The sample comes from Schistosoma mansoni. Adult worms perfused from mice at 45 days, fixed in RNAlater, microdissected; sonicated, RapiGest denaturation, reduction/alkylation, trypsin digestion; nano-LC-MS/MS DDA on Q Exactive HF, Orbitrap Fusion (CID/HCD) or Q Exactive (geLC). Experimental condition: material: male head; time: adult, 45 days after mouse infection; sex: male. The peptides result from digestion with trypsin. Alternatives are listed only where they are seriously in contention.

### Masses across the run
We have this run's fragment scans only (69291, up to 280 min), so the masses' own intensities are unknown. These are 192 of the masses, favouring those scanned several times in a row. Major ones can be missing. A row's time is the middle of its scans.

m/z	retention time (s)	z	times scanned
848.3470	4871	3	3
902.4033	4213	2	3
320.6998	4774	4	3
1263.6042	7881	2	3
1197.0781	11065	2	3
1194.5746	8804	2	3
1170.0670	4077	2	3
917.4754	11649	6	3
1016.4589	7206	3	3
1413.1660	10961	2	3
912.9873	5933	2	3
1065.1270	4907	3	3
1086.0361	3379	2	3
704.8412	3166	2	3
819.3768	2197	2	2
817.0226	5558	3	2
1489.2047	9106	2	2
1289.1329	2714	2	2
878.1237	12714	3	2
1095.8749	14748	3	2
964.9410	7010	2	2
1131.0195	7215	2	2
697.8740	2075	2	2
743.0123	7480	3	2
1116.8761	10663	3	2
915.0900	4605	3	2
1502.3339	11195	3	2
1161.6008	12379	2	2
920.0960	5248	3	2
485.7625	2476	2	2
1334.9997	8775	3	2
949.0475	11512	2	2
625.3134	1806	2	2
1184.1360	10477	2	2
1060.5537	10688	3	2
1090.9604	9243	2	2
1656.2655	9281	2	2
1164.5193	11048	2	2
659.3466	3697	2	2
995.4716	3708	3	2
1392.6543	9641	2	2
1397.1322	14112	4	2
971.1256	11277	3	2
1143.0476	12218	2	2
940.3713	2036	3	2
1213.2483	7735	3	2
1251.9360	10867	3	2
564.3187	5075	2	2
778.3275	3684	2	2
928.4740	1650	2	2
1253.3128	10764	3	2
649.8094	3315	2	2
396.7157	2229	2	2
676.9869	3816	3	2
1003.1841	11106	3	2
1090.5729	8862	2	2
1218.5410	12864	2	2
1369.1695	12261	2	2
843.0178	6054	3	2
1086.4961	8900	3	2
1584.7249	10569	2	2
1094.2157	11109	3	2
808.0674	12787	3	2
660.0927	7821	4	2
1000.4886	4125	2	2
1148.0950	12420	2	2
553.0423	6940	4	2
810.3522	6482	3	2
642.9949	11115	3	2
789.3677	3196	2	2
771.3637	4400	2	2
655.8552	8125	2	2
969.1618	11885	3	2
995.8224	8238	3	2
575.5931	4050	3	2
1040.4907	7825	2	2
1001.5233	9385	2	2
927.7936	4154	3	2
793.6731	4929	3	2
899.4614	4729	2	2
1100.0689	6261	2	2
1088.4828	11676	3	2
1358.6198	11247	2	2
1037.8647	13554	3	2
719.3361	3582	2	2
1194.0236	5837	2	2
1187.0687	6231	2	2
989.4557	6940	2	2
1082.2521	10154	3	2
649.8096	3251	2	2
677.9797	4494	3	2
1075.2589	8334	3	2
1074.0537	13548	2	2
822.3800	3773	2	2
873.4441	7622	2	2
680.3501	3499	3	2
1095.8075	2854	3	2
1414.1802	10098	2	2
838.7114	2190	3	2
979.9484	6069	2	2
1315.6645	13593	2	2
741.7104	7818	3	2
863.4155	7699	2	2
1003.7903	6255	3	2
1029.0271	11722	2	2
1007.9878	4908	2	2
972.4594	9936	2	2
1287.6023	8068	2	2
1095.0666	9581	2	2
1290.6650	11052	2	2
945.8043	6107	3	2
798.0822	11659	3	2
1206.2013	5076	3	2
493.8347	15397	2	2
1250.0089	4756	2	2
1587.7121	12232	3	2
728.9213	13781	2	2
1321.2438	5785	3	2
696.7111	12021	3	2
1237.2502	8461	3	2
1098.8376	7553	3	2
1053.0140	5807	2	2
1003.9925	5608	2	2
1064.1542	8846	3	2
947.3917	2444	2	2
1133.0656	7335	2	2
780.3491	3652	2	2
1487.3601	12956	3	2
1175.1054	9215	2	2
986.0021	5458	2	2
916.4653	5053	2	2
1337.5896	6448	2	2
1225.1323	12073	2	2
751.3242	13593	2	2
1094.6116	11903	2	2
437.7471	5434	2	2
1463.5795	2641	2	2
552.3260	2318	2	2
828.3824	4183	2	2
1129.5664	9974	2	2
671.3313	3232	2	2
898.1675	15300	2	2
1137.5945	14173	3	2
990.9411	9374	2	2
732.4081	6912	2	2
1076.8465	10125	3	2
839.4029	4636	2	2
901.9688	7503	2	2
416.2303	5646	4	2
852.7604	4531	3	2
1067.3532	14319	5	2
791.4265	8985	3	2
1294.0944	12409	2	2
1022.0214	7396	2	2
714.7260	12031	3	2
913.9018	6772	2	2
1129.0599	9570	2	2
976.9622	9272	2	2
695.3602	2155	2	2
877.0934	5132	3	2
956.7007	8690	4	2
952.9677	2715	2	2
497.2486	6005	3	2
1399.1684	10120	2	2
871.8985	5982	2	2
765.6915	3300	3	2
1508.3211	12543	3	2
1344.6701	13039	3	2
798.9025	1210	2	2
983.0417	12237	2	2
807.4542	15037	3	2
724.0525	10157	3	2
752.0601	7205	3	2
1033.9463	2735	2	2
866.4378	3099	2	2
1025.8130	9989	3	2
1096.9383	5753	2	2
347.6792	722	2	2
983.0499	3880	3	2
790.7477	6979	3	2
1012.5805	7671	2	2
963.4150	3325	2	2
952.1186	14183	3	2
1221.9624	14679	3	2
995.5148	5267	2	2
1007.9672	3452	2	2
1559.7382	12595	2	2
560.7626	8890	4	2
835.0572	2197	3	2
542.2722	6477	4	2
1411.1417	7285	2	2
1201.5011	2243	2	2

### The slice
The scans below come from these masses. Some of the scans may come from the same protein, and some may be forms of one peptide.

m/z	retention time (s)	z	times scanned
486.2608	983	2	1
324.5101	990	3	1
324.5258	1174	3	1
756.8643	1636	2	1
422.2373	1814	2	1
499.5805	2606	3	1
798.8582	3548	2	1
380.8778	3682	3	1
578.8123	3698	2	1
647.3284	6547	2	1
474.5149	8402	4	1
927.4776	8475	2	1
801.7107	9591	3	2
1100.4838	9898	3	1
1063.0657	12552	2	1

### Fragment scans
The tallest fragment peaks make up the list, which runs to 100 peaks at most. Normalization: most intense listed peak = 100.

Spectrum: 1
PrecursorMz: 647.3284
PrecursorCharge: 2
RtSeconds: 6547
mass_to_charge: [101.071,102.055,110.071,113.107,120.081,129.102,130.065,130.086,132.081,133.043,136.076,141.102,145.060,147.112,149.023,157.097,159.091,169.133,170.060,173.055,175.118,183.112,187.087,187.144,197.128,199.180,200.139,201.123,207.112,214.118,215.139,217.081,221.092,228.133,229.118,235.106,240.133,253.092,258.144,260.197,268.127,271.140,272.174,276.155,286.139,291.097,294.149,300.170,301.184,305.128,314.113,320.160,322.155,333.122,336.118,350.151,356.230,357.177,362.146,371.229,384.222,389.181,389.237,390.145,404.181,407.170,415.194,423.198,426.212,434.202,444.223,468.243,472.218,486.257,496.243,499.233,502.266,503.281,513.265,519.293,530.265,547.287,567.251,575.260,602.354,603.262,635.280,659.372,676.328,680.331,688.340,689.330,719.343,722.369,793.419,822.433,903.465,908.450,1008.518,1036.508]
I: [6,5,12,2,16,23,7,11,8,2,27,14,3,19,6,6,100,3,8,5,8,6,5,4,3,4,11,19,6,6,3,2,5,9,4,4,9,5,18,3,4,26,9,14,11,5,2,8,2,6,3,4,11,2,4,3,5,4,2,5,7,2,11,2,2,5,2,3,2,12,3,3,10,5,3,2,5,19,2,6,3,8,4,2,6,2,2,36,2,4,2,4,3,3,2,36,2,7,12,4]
Identified fragments:
m/z 102.055: E immonium
m/z 129.102: y1-H2O
m/z 130.086: y1-NH3
m/z 136.076: Y immonium
m/z 145.060: a2
m/z 147.112: y1
m/z 157.097: int. GV
m/z 159.091: W immonium
m/z 173.055: b2
m/z 200.139: int. NI-CO
m/z 201.123: int. DI-CO
m/z 214.118: int. VN
m/z 221.092: int. YG
m/z 228.133: int. NI
m/z 229.118: int. DI
m/z 258.144: a3
m/z 268.127: b3-H2O
m/z 271.140: int. GVN
m/z 272.174: int. IW-CO
m/z 276.155: y2
m/z 286.139: b3
m/z 300.170: int. IW
m/z 320.160: int. YGV
m/z 322.155: int. WY-CO
m/z 350.151: int. WY
m/z 357.177: int. NIE
m/z 371.229: y3-H2O
m/z 384.222: int. GVNI
m/z 389.237: y3
m/z 407.170: int. WYG
m/z 415.194: int. DIW
m/z 434.202: int. YGVN
m/z 444.223: a4
m/z 472.218: b4
m/z 486.257: y4-NH3
m/z 496.243: y8-NH3^2
m/z 503.281: y4
m/z 602.354: y5
m/z 635.280: b5
m/z 659.372: y6
m/z 822.433: y7
m/z 1008.518: y8
Suggested sequence: GDIWYGVNIEK
Confidence: 99%
Alternative assignments: none close
From: T-complex protein 1 subunit eta (A0A3Q0KPW4)

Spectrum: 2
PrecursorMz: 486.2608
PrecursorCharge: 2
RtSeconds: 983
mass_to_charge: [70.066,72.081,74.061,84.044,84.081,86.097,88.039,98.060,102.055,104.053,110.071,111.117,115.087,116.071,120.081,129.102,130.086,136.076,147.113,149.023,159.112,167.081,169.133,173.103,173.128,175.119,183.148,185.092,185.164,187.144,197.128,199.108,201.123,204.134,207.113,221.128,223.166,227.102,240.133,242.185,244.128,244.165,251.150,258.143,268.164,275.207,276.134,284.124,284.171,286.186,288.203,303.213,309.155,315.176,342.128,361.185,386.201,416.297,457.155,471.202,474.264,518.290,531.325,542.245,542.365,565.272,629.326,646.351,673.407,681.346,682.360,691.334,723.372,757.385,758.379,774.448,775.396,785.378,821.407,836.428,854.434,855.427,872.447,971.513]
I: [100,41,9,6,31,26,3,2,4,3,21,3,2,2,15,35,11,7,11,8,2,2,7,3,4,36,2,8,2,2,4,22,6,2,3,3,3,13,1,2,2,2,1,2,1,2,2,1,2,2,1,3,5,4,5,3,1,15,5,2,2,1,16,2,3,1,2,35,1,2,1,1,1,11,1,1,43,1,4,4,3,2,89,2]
Identified fragments:
m/z 70.066: P immonium
m/z 72.081: V immonium
m/z 84.044: E-H2O immonium
m/z 84.081: K-NH3 immonium
m/z 86.097: L/I immonium
m/z 88.039: D immonium
m/z 102.055: E immonium
m/z 169.133: a2
m/z 175.119: y1
m/z 197.128: b2
m/z 199.108: int. PE-CO
m/z 227.102: int. PE
m/z 242.185: int. LK
m/z 286.186: y2-NH3
m/z 303.213: y2
m/z 342.128: int. PED
m/z 416.297: y3
m/z 457.155: int. PEDD
m/z 531.325: y4
m/z 629.326: y5-NH3
m/z 646.351: y5
m/z 757.385: y6-H2O
m/z 775.396: y6
m/z 854.434: y7-H2O
m/z 855.427: y7-NH3
m/z 872.447: y7
m/z 971.513: precursor
Suggested sequence: VPEDDLKR
Confidence: 99%
Alternative assignments: none close
From: T-complex protein 1 subunit eta (A0A3Q0KPW4)

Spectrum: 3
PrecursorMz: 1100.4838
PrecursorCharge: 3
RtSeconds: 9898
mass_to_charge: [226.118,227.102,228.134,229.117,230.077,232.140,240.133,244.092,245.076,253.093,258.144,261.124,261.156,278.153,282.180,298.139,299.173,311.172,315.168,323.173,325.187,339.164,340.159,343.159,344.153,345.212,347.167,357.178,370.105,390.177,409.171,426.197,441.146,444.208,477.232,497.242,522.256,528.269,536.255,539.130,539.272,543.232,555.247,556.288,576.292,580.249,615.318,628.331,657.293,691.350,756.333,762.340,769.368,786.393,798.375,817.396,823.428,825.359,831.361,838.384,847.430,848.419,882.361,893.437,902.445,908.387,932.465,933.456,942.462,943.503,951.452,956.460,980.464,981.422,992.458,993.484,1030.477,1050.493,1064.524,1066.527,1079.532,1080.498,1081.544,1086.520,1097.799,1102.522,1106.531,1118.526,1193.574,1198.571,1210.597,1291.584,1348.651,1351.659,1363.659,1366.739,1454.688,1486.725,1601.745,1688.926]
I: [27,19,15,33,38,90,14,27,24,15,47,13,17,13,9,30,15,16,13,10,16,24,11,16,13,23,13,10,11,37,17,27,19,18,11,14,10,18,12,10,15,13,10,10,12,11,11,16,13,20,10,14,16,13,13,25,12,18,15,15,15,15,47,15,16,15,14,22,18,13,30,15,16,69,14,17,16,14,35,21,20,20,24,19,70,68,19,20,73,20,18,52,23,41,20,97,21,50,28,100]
Identified fragments:
m/z 232.140: y2
m/z 240.133: b3-H2O
m/z 258.144: b3
m/z 347.167: y3
m/z 882.361: y8
m/z 893.437: y17^2
m/z 981.422: y9
m/z 1080.498: y10
m/z 1086.520: y21^2
m/z 1193.574: y11
m/z 1486.725: y14
m/z 1601.745: y15
Suggested sequence: SGIYSDTDC[Carbamidomethyl]EGTLDALDHGVLVVGYGEEN[Deamidated]GR
Confidence: 90%
Alternative assignments: none close
From: Cathepsin L3 (CL3, B4XC67)

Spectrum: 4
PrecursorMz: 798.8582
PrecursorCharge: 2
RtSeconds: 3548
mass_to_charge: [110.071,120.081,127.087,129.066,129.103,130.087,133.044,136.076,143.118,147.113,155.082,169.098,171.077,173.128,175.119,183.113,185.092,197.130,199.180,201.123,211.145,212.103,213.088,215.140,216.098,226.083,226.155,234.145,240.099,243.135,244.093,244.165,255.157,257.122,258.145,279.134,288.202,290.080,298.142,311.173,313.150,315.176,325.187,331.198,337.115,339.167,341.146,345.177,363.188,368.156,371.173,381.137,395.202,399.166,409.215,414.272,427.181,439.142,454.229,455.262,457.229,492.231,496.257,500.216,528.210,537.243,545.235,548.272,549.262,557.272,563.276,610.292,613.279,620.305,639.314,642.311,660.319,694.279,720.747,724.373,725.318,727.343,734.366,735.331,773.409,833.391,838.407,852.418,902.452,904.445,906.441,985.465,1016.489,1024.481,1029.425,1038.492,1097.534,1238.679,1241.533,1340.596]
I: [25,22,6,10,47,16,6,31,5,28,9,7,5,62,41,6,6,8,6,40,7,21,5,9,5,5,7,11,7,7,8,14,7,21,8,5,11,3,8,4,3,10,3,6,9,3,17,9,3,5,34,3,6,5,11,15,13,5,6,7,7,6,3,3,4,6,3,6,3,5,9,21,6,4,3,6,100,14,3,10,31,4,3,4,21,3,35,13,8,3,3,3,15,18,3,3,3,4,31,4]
Identified fragments:
m/z 120.081: F immonium
m/z 133.044: C(cam) immonium
m/z 175.119: y1
m/z 240.099: b3-NH3
m/z 257.122: b3
m/z 339.167: b4-NH3
m/z 395.202: b5-H2O
m/z 409.215: y3
m/z 639.314: y5
m/z 852.418: y7
m/z 1024.481: y9
m/z 1241.533: y11
m/z 1340.596: y12
Suggested sequence: GQAVGC[Carbamidomethyl]GDNVTESFR
Confidence: 95%
Alternative assignments: none close
From: DMAP-interaction domain-containing protein (A0A5K4F5A0)

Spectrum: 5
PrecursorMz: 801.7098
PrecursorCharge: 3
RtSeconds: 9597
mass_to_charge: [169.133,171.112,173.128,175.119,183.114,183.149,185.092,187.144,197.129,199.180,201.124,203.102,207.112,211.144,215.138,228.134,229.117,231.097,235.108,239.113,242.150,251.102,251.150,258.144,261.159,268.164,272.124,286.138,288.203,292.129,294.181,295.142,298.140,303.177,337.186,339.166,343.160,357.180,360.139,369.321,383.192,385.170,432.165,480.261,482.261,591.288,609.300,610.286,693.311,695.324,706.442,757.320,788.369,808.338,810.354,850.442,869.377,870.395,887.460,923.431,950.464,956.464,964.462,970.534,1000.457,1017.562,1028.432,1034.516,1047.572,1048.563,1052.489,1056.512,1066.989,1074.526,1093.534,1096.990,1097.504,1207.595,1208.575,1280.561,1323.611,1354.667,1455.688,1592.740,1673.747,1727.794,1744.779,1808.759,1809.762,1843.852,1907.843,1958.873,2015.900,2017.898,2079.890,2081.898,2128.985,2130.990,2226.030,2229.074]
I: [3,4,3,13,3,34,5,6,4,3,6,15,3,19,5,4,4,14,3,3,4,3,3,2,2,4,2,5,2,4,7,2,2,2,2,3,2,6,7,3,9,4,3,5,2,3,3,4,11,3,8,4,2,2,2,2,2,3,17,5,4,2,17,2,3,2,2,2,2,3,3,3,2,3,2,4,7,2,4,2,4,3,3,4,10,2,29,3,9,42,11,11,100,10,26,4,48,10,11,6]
Identified fragments:
m/z 175.119: y1
m/z 183.149: a2
m/z 211.144: b2
m/z 303.177: y3
m/z 610.286: y5
m/z 693.311: y6-CH4SO
m/z 757.320: y6
m/z 808.338: y7-CH4SO
m/z 810.354: y13-NH3^2
m/z 869.377: y14^2
m/z 1028.432: y8
m/z 1096.990: y19^2
m/z 1673.747: y14-CH4SO
m/z 1744.779: y15-CH4SO
m/z 1808.759: y15
m/z 1843.852: y16-CH4SO
m/z 1907.843: y16
m/z 1958.873: y17-CH4SO
m/z 2015.900: y18-CH4SO
m/z 2079.890: y18
m/z 2128.985: y19-CH4SO
m/z 2226.030: y20-CH4SO
Suggested sequence: LPIGDVATQFFADRDM[Oxidation]FC[Carbamidomethyl]AGR
Confidence: 99%
Alternative assignments: none close
From: T-complex protein 1 subunit eta (A0A3Q0KPW4)

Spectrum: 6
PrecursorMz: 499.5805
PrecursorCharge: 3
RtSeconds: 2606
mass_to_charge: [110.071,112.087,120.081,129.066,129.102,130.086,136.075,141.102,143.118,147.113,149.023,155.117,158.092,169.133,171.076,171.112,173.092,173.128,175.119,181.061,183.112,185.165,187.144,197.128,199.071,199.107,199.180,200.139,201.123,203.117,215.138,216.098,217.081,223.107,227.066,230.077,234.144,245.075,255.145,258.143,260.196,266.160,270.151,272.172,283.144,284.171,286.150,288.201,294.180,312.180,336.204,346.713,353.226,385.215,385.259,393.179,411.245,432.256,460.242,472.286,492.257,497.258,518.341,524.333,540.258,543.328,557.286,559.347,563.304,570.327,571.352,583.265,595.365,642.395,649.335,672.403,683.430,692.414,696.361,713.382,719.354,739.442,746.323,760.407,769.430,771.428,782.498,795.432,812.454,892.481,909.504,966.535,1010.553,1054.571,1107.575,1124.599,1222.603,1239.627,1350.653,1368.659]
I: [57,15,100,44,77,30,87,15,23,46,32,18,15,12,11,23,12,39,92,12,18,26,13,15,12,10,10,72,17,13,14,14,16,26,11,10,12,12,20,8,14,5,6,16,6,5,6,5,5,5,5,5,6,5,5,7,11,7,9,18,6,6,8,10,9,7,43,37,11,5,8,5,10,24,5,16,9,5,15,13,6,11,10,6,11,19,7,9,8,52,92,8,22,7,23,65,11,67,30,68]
Identified fragments:
m/z 112.087: R-NH3 immonium
m/z 129.066: b2
m/z 158.092: y1-NH3
m/z 175.119: y1
m/z 353.226: int. PVR
m/z 540.258: y5-NH3
m/z 557.286: y5
m/z 696.361: y6-NH3
m/z 713.382: y6
m/z 795.432: y7-NH3
m/z 812.454: y7
m/z 892.481: y8-NH3
m/z 909.504: y8
m/z 1010.553: y9
m/z 1107.575: y10-NH3
m/z 1124.599: y10
m/z 1222.603: y11-NH3
m/z 1239.627: y11
m/z 1350.653: y12-H2O
m/z 1368.659: y12
Suggested sequence: GAEDNTPVRPPGMR
Confidence: 99%
Alternative assignments: none close
From: T-complex protein 1 subunit eta (A0A3Q0KPW4)
Probable co-eluting peptide: RPSGFSKPPIIGSR (3+, m/z 500.29): y4 432.256, y6 642.395, y7 739.442, b7 760.407

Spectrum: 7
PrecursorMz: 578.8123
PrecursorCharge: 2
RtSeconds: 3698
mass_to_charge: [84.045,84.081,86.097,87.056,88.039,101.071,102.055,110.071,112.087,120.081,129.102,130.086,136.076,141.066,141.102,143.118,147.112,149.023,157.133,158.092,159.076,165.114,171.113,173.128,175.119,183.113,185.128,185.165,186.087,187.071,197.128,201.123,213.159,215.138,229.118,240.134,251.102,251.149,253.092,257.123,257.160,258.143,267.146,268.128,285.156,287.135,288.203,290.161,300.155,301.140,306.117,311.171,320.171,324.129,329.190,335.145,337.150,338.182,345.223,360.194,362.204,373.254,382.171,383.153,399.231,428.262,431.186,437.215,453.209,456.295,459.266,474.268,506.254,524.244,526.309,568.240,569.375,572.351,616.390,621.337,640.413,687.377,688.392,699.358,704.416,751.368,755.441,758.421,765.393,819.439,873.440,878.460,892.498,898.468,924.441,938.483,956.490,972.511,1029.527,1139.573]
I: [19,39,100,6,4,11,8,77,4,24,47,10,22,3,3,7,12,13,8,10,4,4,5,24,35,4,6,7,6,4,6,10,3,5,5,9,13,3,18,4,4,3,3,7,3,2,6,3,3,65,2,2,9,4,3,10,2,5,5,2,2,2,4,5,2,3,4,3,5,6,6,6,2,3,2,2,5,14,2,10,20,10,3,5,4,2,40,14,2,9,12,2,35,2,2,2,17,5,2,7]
Identified fragments:
m/z 86.097: L/I immonium
m/z 88.039: D immonium
m/z 110.071: H immonium
m/z 112.087: R-NH3 immonium
m/z 158.092: y1-NH3
m/z 173.128: a2
m/z 175.119: y1
m/z 183.113: b2-H2O
m/z 201.123: b2
m/z 257.160: y2-NH3
m/z 300.155: int. DAI
m/z 320.171: b3-H2O
m/z 324.129: int. HDA
m/z 338.182: b3
m/z 360.194: int. IM[Oxidation]V
m/z 373.254: y3
m/z 437.215: int. LHDA
m/z 453.209: b4
m/z 456.295: y4-CH4SO
m/z 524.244: b5
m/z 569.375: y5-CH4SO
m/z 640.413: y6-CH4SO
m/z 704.416: y6
m/z 755.441: y7-CH4SO
m/z 819.439: y7
m/z 892.498: y8-CH4SO
m/z 938.483: y8-H2O
m/z 956.490: y8
Suggested sequence: SLHDAIM[Oxidation]VVR
Confidence: 99%
Alternative assignments: none close
From: T-complex protein 1 subunit eta (A0A3Q0KPW4)
Probable co-eluting peptide: QGVDADINGLR (2+, m/z 579.30): b2 186.087, b3 285.156, y2 288.203, y3 345.223, y4 459.266, y5 572.351, y6 687.377, y8 873.440, y9 972.511, y10 1029.527

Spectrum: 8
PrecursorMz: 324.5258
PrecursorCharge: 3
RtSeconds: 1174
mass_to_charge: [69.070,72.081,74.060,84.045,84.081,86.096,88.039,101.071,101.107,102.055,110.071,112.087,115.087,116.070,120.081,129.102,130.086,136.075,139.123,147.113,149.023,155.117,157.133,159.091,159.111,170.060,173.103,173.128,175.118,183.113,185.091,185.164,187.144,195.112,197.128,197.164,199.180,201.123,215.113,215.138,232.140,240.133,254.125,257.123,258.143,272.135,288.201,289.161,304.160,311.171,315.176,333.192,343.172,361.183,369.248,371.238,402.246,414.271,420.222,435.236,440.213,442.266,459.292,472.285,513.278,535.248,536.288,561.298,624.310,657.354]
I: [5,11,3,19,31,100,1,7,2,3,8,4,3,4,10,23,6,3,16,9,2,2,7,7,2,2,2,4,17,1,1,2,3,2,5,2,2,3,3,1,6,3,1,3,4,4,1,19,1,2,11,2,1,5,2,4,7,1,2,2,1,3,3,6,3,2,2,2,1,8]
Identified fragments:
m/z 84.045: E-H2O immonium
m/z 84.081: K-NH3 immonium
m/z 86.096: L/I immonium
m/z 101.071: Q immonium
m/z 101.107: a1
m/z 102.055: E immonium
m/z 112.087: R-NH3 immonium
m/z 175.118: y1
m/z 215.113: y2-NH3
m/z 232.140: y2
m/z 240.133: b2-H2O
m/z 258.143: b2
m/z 272.135: y3-NH3
m/z 289.161: y3
m/z 311.171: b3-H2O
m/z 402.246: y4
m/z 414.271: a4
m/z 442.266: b4
m/z 513.278: y5-NH3
Suggested sequence: KEALQIGGR
Confidence: 99%
Alternative assignments: none close
From: T-complex protein 1 subunit eta (A0A3Q0KPW4)

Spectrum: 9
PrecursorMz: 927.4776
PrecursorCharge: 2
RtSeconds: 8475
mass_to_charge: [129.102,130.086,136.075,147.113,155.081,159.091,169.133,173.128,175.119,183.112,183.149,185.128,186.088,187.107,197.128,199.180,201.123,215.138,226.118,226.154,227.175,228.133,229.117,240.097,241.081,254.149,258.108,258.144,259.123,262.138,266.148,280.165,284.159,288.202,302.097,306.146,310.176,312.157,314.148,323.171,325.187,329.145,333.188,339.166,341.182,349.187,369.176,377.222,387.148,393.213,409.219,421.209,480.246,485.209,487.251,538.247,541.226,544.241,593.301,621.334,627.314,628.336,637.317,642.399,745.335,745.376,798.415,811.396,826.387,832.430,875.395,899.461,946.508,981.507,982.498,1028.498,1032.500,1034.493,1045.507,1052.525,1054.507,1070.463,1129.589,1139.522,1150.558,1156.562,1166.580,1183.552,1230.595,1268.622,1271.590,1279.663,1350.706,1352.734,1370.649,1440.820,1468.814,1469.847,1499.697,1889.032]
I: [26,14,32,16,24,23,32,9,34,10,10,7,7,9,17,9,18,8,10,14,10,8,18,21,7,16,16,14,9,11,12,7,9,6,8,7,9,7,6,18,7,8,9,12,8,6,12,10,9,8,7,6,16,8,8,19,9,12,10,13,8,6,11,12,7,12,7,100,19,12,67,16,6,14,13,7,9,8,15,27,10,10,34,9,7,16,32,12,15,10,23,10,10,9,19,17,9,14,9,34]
Identified fragments:
m/z 129.102: y1-H2O
m/z 130.086: y1-NH3
m/z 136.075: Y immonium
m/z 147.113: y1
m/z 155.081: b2
m/z 226.154: a3
m/z 254.149: b3
m/z 310.176: y2
m/z 323.171: b4-H2O
m/z 341.182: b4
m/z 393.213: y3-CH4SO
m/z 480.246: y4-CH4SO
m/z 544.241: y4
m/z 627.314: y5-CH4SO
m/z 811.396: y7-CH4SO
m/z 875.395: y7
m/z 981.507: y9-CH4SO
m/z 1045.507: y9
m/z 1166.580: y11-CH4SO
m/z 1230.595: y11
m/z 1279.663: y12-CH4SO
m/z 1350.706: y13-CH4SO
Suggested sequence: GPVSVAINAGLPSFSM[Oxidation]YK
Confidence: 99%
Alternative assignments: none close
From: Cathepsin L3 (CL3, B4XC67)

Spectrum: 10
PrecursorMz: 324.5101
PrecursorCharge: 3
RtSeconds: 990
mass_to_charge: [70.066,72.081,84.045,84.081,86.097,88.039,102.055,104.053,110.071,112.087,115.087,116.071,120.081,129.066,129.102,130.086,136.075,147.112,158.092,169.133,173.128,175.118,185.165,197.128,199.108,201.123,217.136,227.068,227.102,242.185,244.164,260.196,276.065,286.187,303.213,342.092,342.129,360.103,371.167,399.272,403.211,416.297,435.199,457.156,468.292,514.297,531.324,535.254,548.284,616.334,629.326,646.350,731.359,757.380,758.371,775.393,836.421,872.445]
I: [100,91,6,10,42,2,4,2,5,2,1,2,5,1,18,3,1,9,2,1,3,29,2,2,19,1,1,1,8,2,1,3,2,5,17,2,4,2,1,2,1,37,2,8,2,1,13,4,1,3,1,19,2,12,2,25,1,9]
Same neutral mass as scan 2, at another charge and at about the same time. Recurring here: that scan's b2, y1, y2, y3, y4, y5, y6 and y7.
Identified fragments:
m/z 70.066: P immonium
m/z 72.081: V immonium
m/z 84.045: E-H2O immonium
m/z 84.081: K-NH3 immonium
m/z 86.097: L/I immonium
m/z 88.039: D immonium
m/z 102.055: E immonium
m/z 112.087: R-NH3 immonium
m/z 158.092: y1-NH3
m/z 169.133: a2
m/z 175.118: y1
m/z 197.128: b2
m/z 199.108: int. PE-CO
m/z 227.102: int. PE
m/z 242.185: int. LK
m/z 286.187: y2-NH3
m/z 303.213: y2
m/z 342.092: int. EDD-H2O
m/z 342.129: int. PED
m/z 360.103: int. EDD
m/z 399.272: y3-NH3
m/z 416.297: y3
m/z 457.156: int. PEDD
m/z 514.297: y4-NH3
m/z 531.324: y4
m/z 629.326: y5-NH3
m/z 646.350: y5
m/z 757.380: y6-H2O
m/z 758.371: y6-NH3
m/z 775.393: y6
m/z 872.445: y7
Suggested sequence: VPEDDLKR
Confidence: 99%
Alternative assignments: none close
From: T-complex protein 1 subunit eta (A0A3Q0KPW4)

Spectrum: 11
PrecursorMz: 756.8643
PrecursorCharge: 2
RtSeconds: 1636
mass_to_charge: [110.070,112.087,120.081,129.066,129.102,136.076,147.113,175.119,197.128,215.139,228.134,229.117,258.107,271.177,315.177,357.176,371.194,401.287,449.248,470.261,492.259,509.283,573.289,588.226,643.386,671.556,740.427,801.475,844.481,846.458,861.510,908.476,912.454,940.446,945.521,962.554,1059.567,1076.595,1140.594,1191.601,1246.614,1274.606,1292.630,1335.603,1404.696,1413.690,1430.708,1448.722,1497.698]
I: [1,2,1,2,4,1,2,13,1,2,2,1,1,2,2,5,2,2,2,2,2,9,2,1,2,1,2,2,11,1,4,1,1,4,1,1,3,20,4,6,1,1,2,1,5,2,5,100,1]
Relative to scan 6, the neutral mass is about 15.99 Da heavier. The peaks in common include scan 6's b2 and y1. Shifted by that mass: that scan's y10 to 1140.594.
Identified fragments:
m/z 112.087: R-NH3 immonium
m/z 129.066: b2
m/z 175.119: y1
m/z 258.107: b3
m/z 315.177: y3-CH4SO
m/z 509.283: y5-CH4SO
m/z 588.226: b6
m/z 861.510: y8-CH4SO
m/z 908.476: y8-NH3
m/z 912.454: a9
m/z 940.446: b9
m/z 962.554: y9-CH4SO
m/z 1076.595: y10-CH4SO
m/z 1140.594: y10
m/z 1274.606: b13-CH4SO
Suggested sequence: GAEDNTPVRPPGM[Oxidation]R
Confidence: 90%
Alternative assignments: none close
From: T-complex protein 1 subunit eta (A0A3Q0KPW4)

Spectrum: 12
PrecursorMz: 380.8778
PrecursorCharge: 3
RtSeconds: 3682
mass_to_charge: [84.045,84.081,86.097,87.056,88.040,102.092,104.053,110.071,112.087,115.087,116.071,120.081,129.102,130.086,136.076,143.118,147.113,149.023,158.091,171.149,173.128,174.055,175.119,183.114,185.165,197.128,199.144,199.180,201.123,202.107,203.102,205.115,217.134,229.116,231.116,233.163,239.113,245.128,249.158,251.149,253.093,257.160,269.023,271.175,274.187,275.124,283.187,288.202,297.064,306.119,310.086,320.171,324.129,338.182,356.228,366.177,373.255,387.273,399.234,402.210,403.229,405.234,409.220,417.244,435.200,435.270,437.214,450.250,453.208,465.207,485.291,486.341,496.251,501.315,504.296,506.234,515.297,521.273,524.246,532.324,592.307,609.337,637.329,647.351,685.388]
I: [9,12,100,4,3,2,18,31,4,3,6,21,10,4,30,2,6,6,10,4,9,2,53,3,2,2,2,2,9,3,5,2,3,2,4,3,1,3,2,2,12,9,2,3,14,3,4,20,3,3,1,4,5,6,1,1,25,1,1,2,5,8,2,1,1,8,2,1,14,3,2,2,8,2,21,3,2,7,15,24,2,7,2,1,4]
Relative to scan 7, this peptide measures about 16.00 Da lighter. Shared peaks include that scan's b2, b3, b4, b5, y1 and y3.
Identified fragments:
m/z 86.097: L/I immonium
m/z 88.040: D immonium
m/z 104.053: M immonium
m/z 110.071: H immonium
m/z 112.087: R-NH3 immonium
m/z 158.091: y1-NH3
m/z 171.149: int. VV-CO
m/z 173.128: a2
m/z 175.119: y1
m/z 183.114: b2-H2O
m/z 199.144: int. VV
m/z 201.123: b2
m/z 231.116: int. MV
m/z 251.149: int. LH
m/z 253.093: int. HD
m/z 257.160: y2-NH3
m/z 274.187: y2
m/z 320.171: b3-H2O
m/z 324.129: int. HDA
m/z 338.182: b3
m/z 356.228: y3-NH3
m/z 366.177: int. LHD
m/z 373.255: y3
m/z 435.200: b4-H2O
m/z 437.214: int. LHDA
m/z 453.208: b4
m/z 496.251: a5
m/z 504.296: y4
m/z 506.234: b5-H2O
m/z 524.246: b5
m/z 609.337: a6
m/z 637.329: b6
Suggested sequence: SLHDAIMVVR
Confidence: 99%
Alternative assignments: none close
From: T-complex protein 1 subunit eta (A0A3Q0KPW4)

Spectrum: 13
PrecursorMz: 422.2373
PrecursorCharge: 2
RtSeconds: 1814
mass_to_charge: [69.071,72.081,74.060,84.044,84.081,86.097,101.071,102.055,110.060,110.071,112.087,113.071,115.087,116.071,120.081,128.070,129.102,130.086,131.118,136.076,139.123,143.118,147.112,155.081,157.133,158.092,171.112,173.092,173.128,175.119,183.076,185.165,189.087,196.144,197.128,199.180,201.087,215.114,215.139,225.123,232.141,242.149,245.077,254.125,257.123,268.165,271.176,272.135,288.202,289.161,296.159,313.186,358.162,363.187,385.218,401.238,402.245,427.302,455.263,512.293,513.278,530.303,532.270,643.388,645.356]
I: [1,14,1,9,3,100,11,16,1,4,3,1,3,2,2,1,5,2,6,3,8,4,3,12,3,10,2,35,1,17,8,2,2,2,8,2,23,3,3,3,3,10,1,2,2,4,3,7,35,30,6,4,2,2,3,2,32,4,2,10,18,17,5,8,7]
Against scan 8, this peptide measures about 128.10 Da lighter. The peaks in common include that scan's y1, y2, y3 and y4.
Identified fragments:
m/z 84.044: E-H2O immonium
m/z 86.097: L/I immonium
m/z 101.071: Q immonium
m/z 102.055: a1
m/z 112.087: R-NH3 immonium
m/z 143.118: int. IG-CO
m/z 158.092: y1-NH3
m/z 171.112: int. IG
m/z 173.092: a2
m/z 175.119: y1
m/z 183.076: b2-H2O
m/z 201.087: b2
m/z 215.114: y2-NH3
m/z 232.141: y2
m/z 242.149: int. LQ
m/z 272.135: y3-NH3
m/z 289.161: y3
m/z 296.159: b3-H2O
m/z 313.186: int. ALQ
m/z 385.218: y4-NH3
m/z 402.245: y4
m/z 513.278: y5-NH3
m/z 530.303: y5
m/z 643.388: y6
Suggested sequence: EALQIGGR
Confidence: 99%
Alternative assignments: none close
From: T-complex protein 1 subunit eta (A0A3Q0KPW4)

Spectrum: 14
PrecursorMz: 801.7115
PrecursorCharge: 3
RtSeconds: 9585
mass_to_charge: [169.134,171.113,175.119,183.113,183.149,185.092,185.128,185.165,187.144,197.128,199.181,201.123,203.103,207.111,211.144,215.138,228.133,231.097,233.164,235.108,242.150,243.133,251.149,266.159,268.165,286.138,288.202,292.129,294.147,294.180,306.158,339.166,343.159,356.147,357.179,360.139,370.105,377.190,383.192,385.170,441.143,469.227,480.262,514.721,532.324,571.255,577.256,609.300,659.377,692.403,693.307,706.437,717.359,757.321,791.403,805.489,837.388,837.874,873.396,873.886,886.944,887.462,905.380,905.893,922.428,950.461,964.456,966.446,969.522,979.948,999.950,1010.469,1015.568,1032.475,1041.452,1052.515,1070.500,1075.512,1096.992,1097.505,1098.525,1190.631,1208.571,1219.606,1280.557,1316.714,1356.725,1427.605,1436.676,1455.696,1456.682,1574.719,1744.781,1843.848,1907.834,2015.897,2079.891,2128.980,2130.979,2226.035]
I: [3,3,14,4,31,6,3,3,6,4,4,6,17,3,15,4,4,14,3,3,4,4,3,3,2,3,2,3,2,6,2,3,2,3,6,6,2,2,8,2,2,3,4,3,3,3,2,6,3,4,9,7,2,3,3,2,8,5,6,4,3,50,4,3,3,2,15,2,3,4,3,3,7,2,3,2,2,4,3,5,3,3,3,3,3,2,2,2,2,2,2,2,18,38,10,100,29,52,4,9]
Same precursor as scan 5 and at about the same time. Shared peaks include that scan's b2, y1, y16, y18 and y19^2.
Identified fragments:
m/z 175.119: y1
m/z 183.149: a2
m/z 211.144: b2
m/z 514.721: y8^2
m/z 693.307: y6-CH4SO
m/z 1096.992: y19^2
m/z 1744.781: y15-CH4SO
m/z 1843.848: y16-CH4SO
m/z 1907.834: y16
m/z 2015.897: y18-CH4SO
m/z 2079.891: y18
m/z 2128.980: y19-CH4SO
m/z 2226.035: y20-CH4SO
Suggested sequence: LPIGDVATQFFADRDM[Oxidation]FC[Carbamidomethyl]AGR
Confidence: 90%
Alternative assignments: none close
From: T-complex protein 1 subunit eta (A0A3Q0KPW4)
Probable co-eluting peptide: HKELIALLHDGETAEDLSTLKPEELLMR (4+, m/z 801.18): b2 266.159, y2 306.158, y4 532.324, b6 692.403, b7 805.489, y7 887.462, y11 1316.714, b12 1356.725

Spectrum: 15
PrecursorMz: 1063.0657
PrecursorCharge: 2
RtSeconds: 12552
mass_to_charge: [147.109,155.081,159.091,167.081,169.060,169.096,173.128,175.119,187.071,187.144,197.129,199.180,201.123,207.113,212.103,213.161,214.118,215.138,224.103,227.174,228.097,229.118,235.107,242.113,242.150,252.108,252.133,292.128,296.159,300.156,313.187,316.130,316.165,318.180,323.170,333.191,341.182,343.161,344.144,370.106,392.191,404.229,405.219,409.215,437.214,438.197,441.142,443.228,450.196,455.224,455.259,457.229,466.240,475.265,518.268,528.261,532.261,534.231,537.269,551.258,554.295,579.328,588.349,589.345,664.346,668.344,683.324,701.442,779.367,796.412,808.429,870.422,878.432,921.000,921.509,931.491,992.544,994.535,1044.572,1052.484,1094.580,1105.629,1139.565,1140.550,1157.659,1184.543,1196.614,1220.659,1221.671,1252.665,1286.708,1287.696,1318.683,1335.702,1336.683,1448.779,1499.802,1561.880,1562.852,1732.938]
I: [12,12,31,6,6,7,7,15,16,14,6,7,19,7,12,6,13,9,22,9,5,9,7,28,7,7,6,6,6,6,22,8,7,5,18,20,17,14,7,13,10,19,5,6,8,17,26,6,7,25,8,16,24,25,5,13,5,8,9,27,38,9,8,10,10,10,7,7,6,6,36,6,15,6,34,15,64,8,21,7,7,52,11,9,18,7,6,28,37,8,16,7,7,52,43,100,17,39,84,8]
Identified fragments:
m/z 175.119: y1
m/z 228.097: b3-H2O
m/z 292.128: int. SFG
m/z 300.156: int. DIA
m/z 318.180: int. FGI
m/z 344.144: int. LDD
m/z 450.196: b5
m/z 457.229: int. LLDD
m/z 466.240: y4
m/z 579.328: y5
m/z 668.344: y12^2
m/z 808.429: y7
m/z 921.509: y8
m/z 931.491: y17-NH3^2
m/z 992.544: y9
m/z 1105.629: y10
m/z 1220.659: y11
m/z 1221.671: y11 13C
m/z 1318.683: y12-NH3
m/z 1335.702: y12
m/z 1448.779: y13
m/z 1561.880: y14
Suggested sequence: ASSFGILLDDIALTQISFGR isolated at M+1
Confidence: 70%
Alternative assignments: EGVPGSVNVELLDDIIAAWK (confidence 20%)

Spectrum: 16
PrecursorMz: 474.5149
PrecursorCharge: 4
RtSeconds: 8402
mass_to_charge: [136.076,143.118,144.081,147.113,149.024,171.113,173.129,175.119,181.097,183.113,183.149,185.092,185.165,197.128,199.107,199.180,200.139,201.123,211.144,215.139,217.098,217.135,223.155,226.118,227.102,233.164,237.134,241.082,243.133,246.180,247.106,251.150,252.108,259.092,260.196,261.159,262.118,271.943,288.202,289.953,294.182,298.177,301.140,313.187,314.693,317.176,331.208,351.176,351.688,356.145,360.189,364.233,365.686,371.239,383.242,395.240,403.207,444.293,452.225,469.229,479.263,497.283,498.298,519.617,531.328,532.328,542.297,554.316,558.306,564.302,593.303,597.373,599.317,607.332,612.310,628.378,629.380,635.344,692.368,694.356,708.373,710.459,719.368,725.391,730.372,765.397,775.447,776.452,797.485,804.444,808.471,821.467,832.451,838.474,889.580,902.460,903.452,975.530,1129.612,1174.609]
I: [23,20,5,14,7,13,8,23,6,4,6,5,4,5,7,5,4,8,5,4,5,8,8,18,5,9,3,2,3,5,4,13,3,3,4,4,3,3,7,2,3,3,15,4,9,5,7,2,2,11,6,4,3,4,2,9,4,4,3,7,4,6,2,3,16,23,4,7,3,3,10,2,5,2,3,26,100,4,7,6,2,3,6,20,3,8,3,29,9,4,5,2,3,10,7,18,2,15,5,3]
Identified fragments:
m/z 147.113: y1
m/z 183.149: a2
m/z 211.144: b2
m/z 246.180: y2
m/z 383.242: y3
m/z 479.263: y8-H2O^2
m/z 497.283: y4
m/z 519.617: y13^3
m/z 612.310: y5
m/z 708.373: y6-NH3
m/z 725.391: y6
m/z 838.474: y7
m/z 975.530: y8
Suggested sequence: IPQPEELLHIIDNHVK
Confidence: 90%
Alternative assignments: none close
From: SelT-like protein (A0A5K4FAQ4)

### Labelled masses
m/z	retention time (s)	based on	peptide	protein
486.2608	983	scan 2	VPEDDLKR	T-complex protein 1 subunit eta (A0A3Q0KPW4)
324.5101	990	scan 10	VPEDDLKR	T-complex protein 1 subunit eta (A0A3Q0KPW4)
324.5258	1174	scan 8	KEALQIGGR	T-complex protein 1 subunit eta (A0A3Q0KPW4)
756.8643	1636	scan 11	GAEDNTPVRPPGM[Oxidation]R	T-complex protein 1 subunit eta (A0A3Q0KPW4)
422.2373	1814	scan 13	EALQIGGR	T-complex protein 1 subunit eta (A0A3Q0KPW4)
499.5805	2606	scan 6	GAEDNTPVRPPGMR	T-complex protein 1 subunit eta (A0A3Q0KPW4)
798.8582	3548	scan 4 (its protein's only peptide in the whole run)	GQAVGC[Carbamidomethyl]GDNVTESFR	DMAP-interaction domain-containing protein (A0A5K4F5A0) (rests on one peptide)
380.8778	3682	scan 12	SLHDAIMVVR	T-complex protein 1 subunit eta (A0A3Q0KPW4)
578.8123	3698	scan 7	SLHDAIM[Oxidation]VVR	T-complex protein 1 subunit eta (A0A3Q0KPW4)
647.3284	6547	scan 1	GDIWYGVNIEK	T-complex protein 1 subunit eta (A0A3Q0KPW4)
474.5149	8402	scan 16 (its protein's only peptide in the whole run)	IPQPEELLHIIDNHVK	SelT-like protein (A0A5K4FAQ4) (rests on one peptide)
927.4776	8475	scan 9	GPVSVAINAGLPSFSM[Oxidation]YK	CL3
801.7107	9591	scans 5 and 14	LPIGDVATQFFADRDM[Oxidation]FC[Carbamidomethyl]AGR	T-complex protein 1 subunit eta (A0A3Q0KPW4)
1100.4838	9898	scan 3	SGIYSDTDC[Carbamidomethyl]EGTLDALDHGVLVVGYGEEN[Deamidated]GR	CL3
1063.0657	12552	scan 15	ASSFGILLDDIALTQISFGR isolated at M+1 (uncertain)	-

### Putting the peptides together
- Scans 1, 2, 5, 6, 7, 8, 10, 11, 12, 13 and 14: 7 peptides of T-complex protein 1 subunit eta (A0A3Q0KPW4). These scans cover residues 294-322, 389-398, 423-431, 472-482 and 528-541 of its 542 residues.
- Scans 3 and 9: 2 peptides of Cathepsin L3 (CL3, B4XC67). These scans cover residues 282-330 of its 370 residues.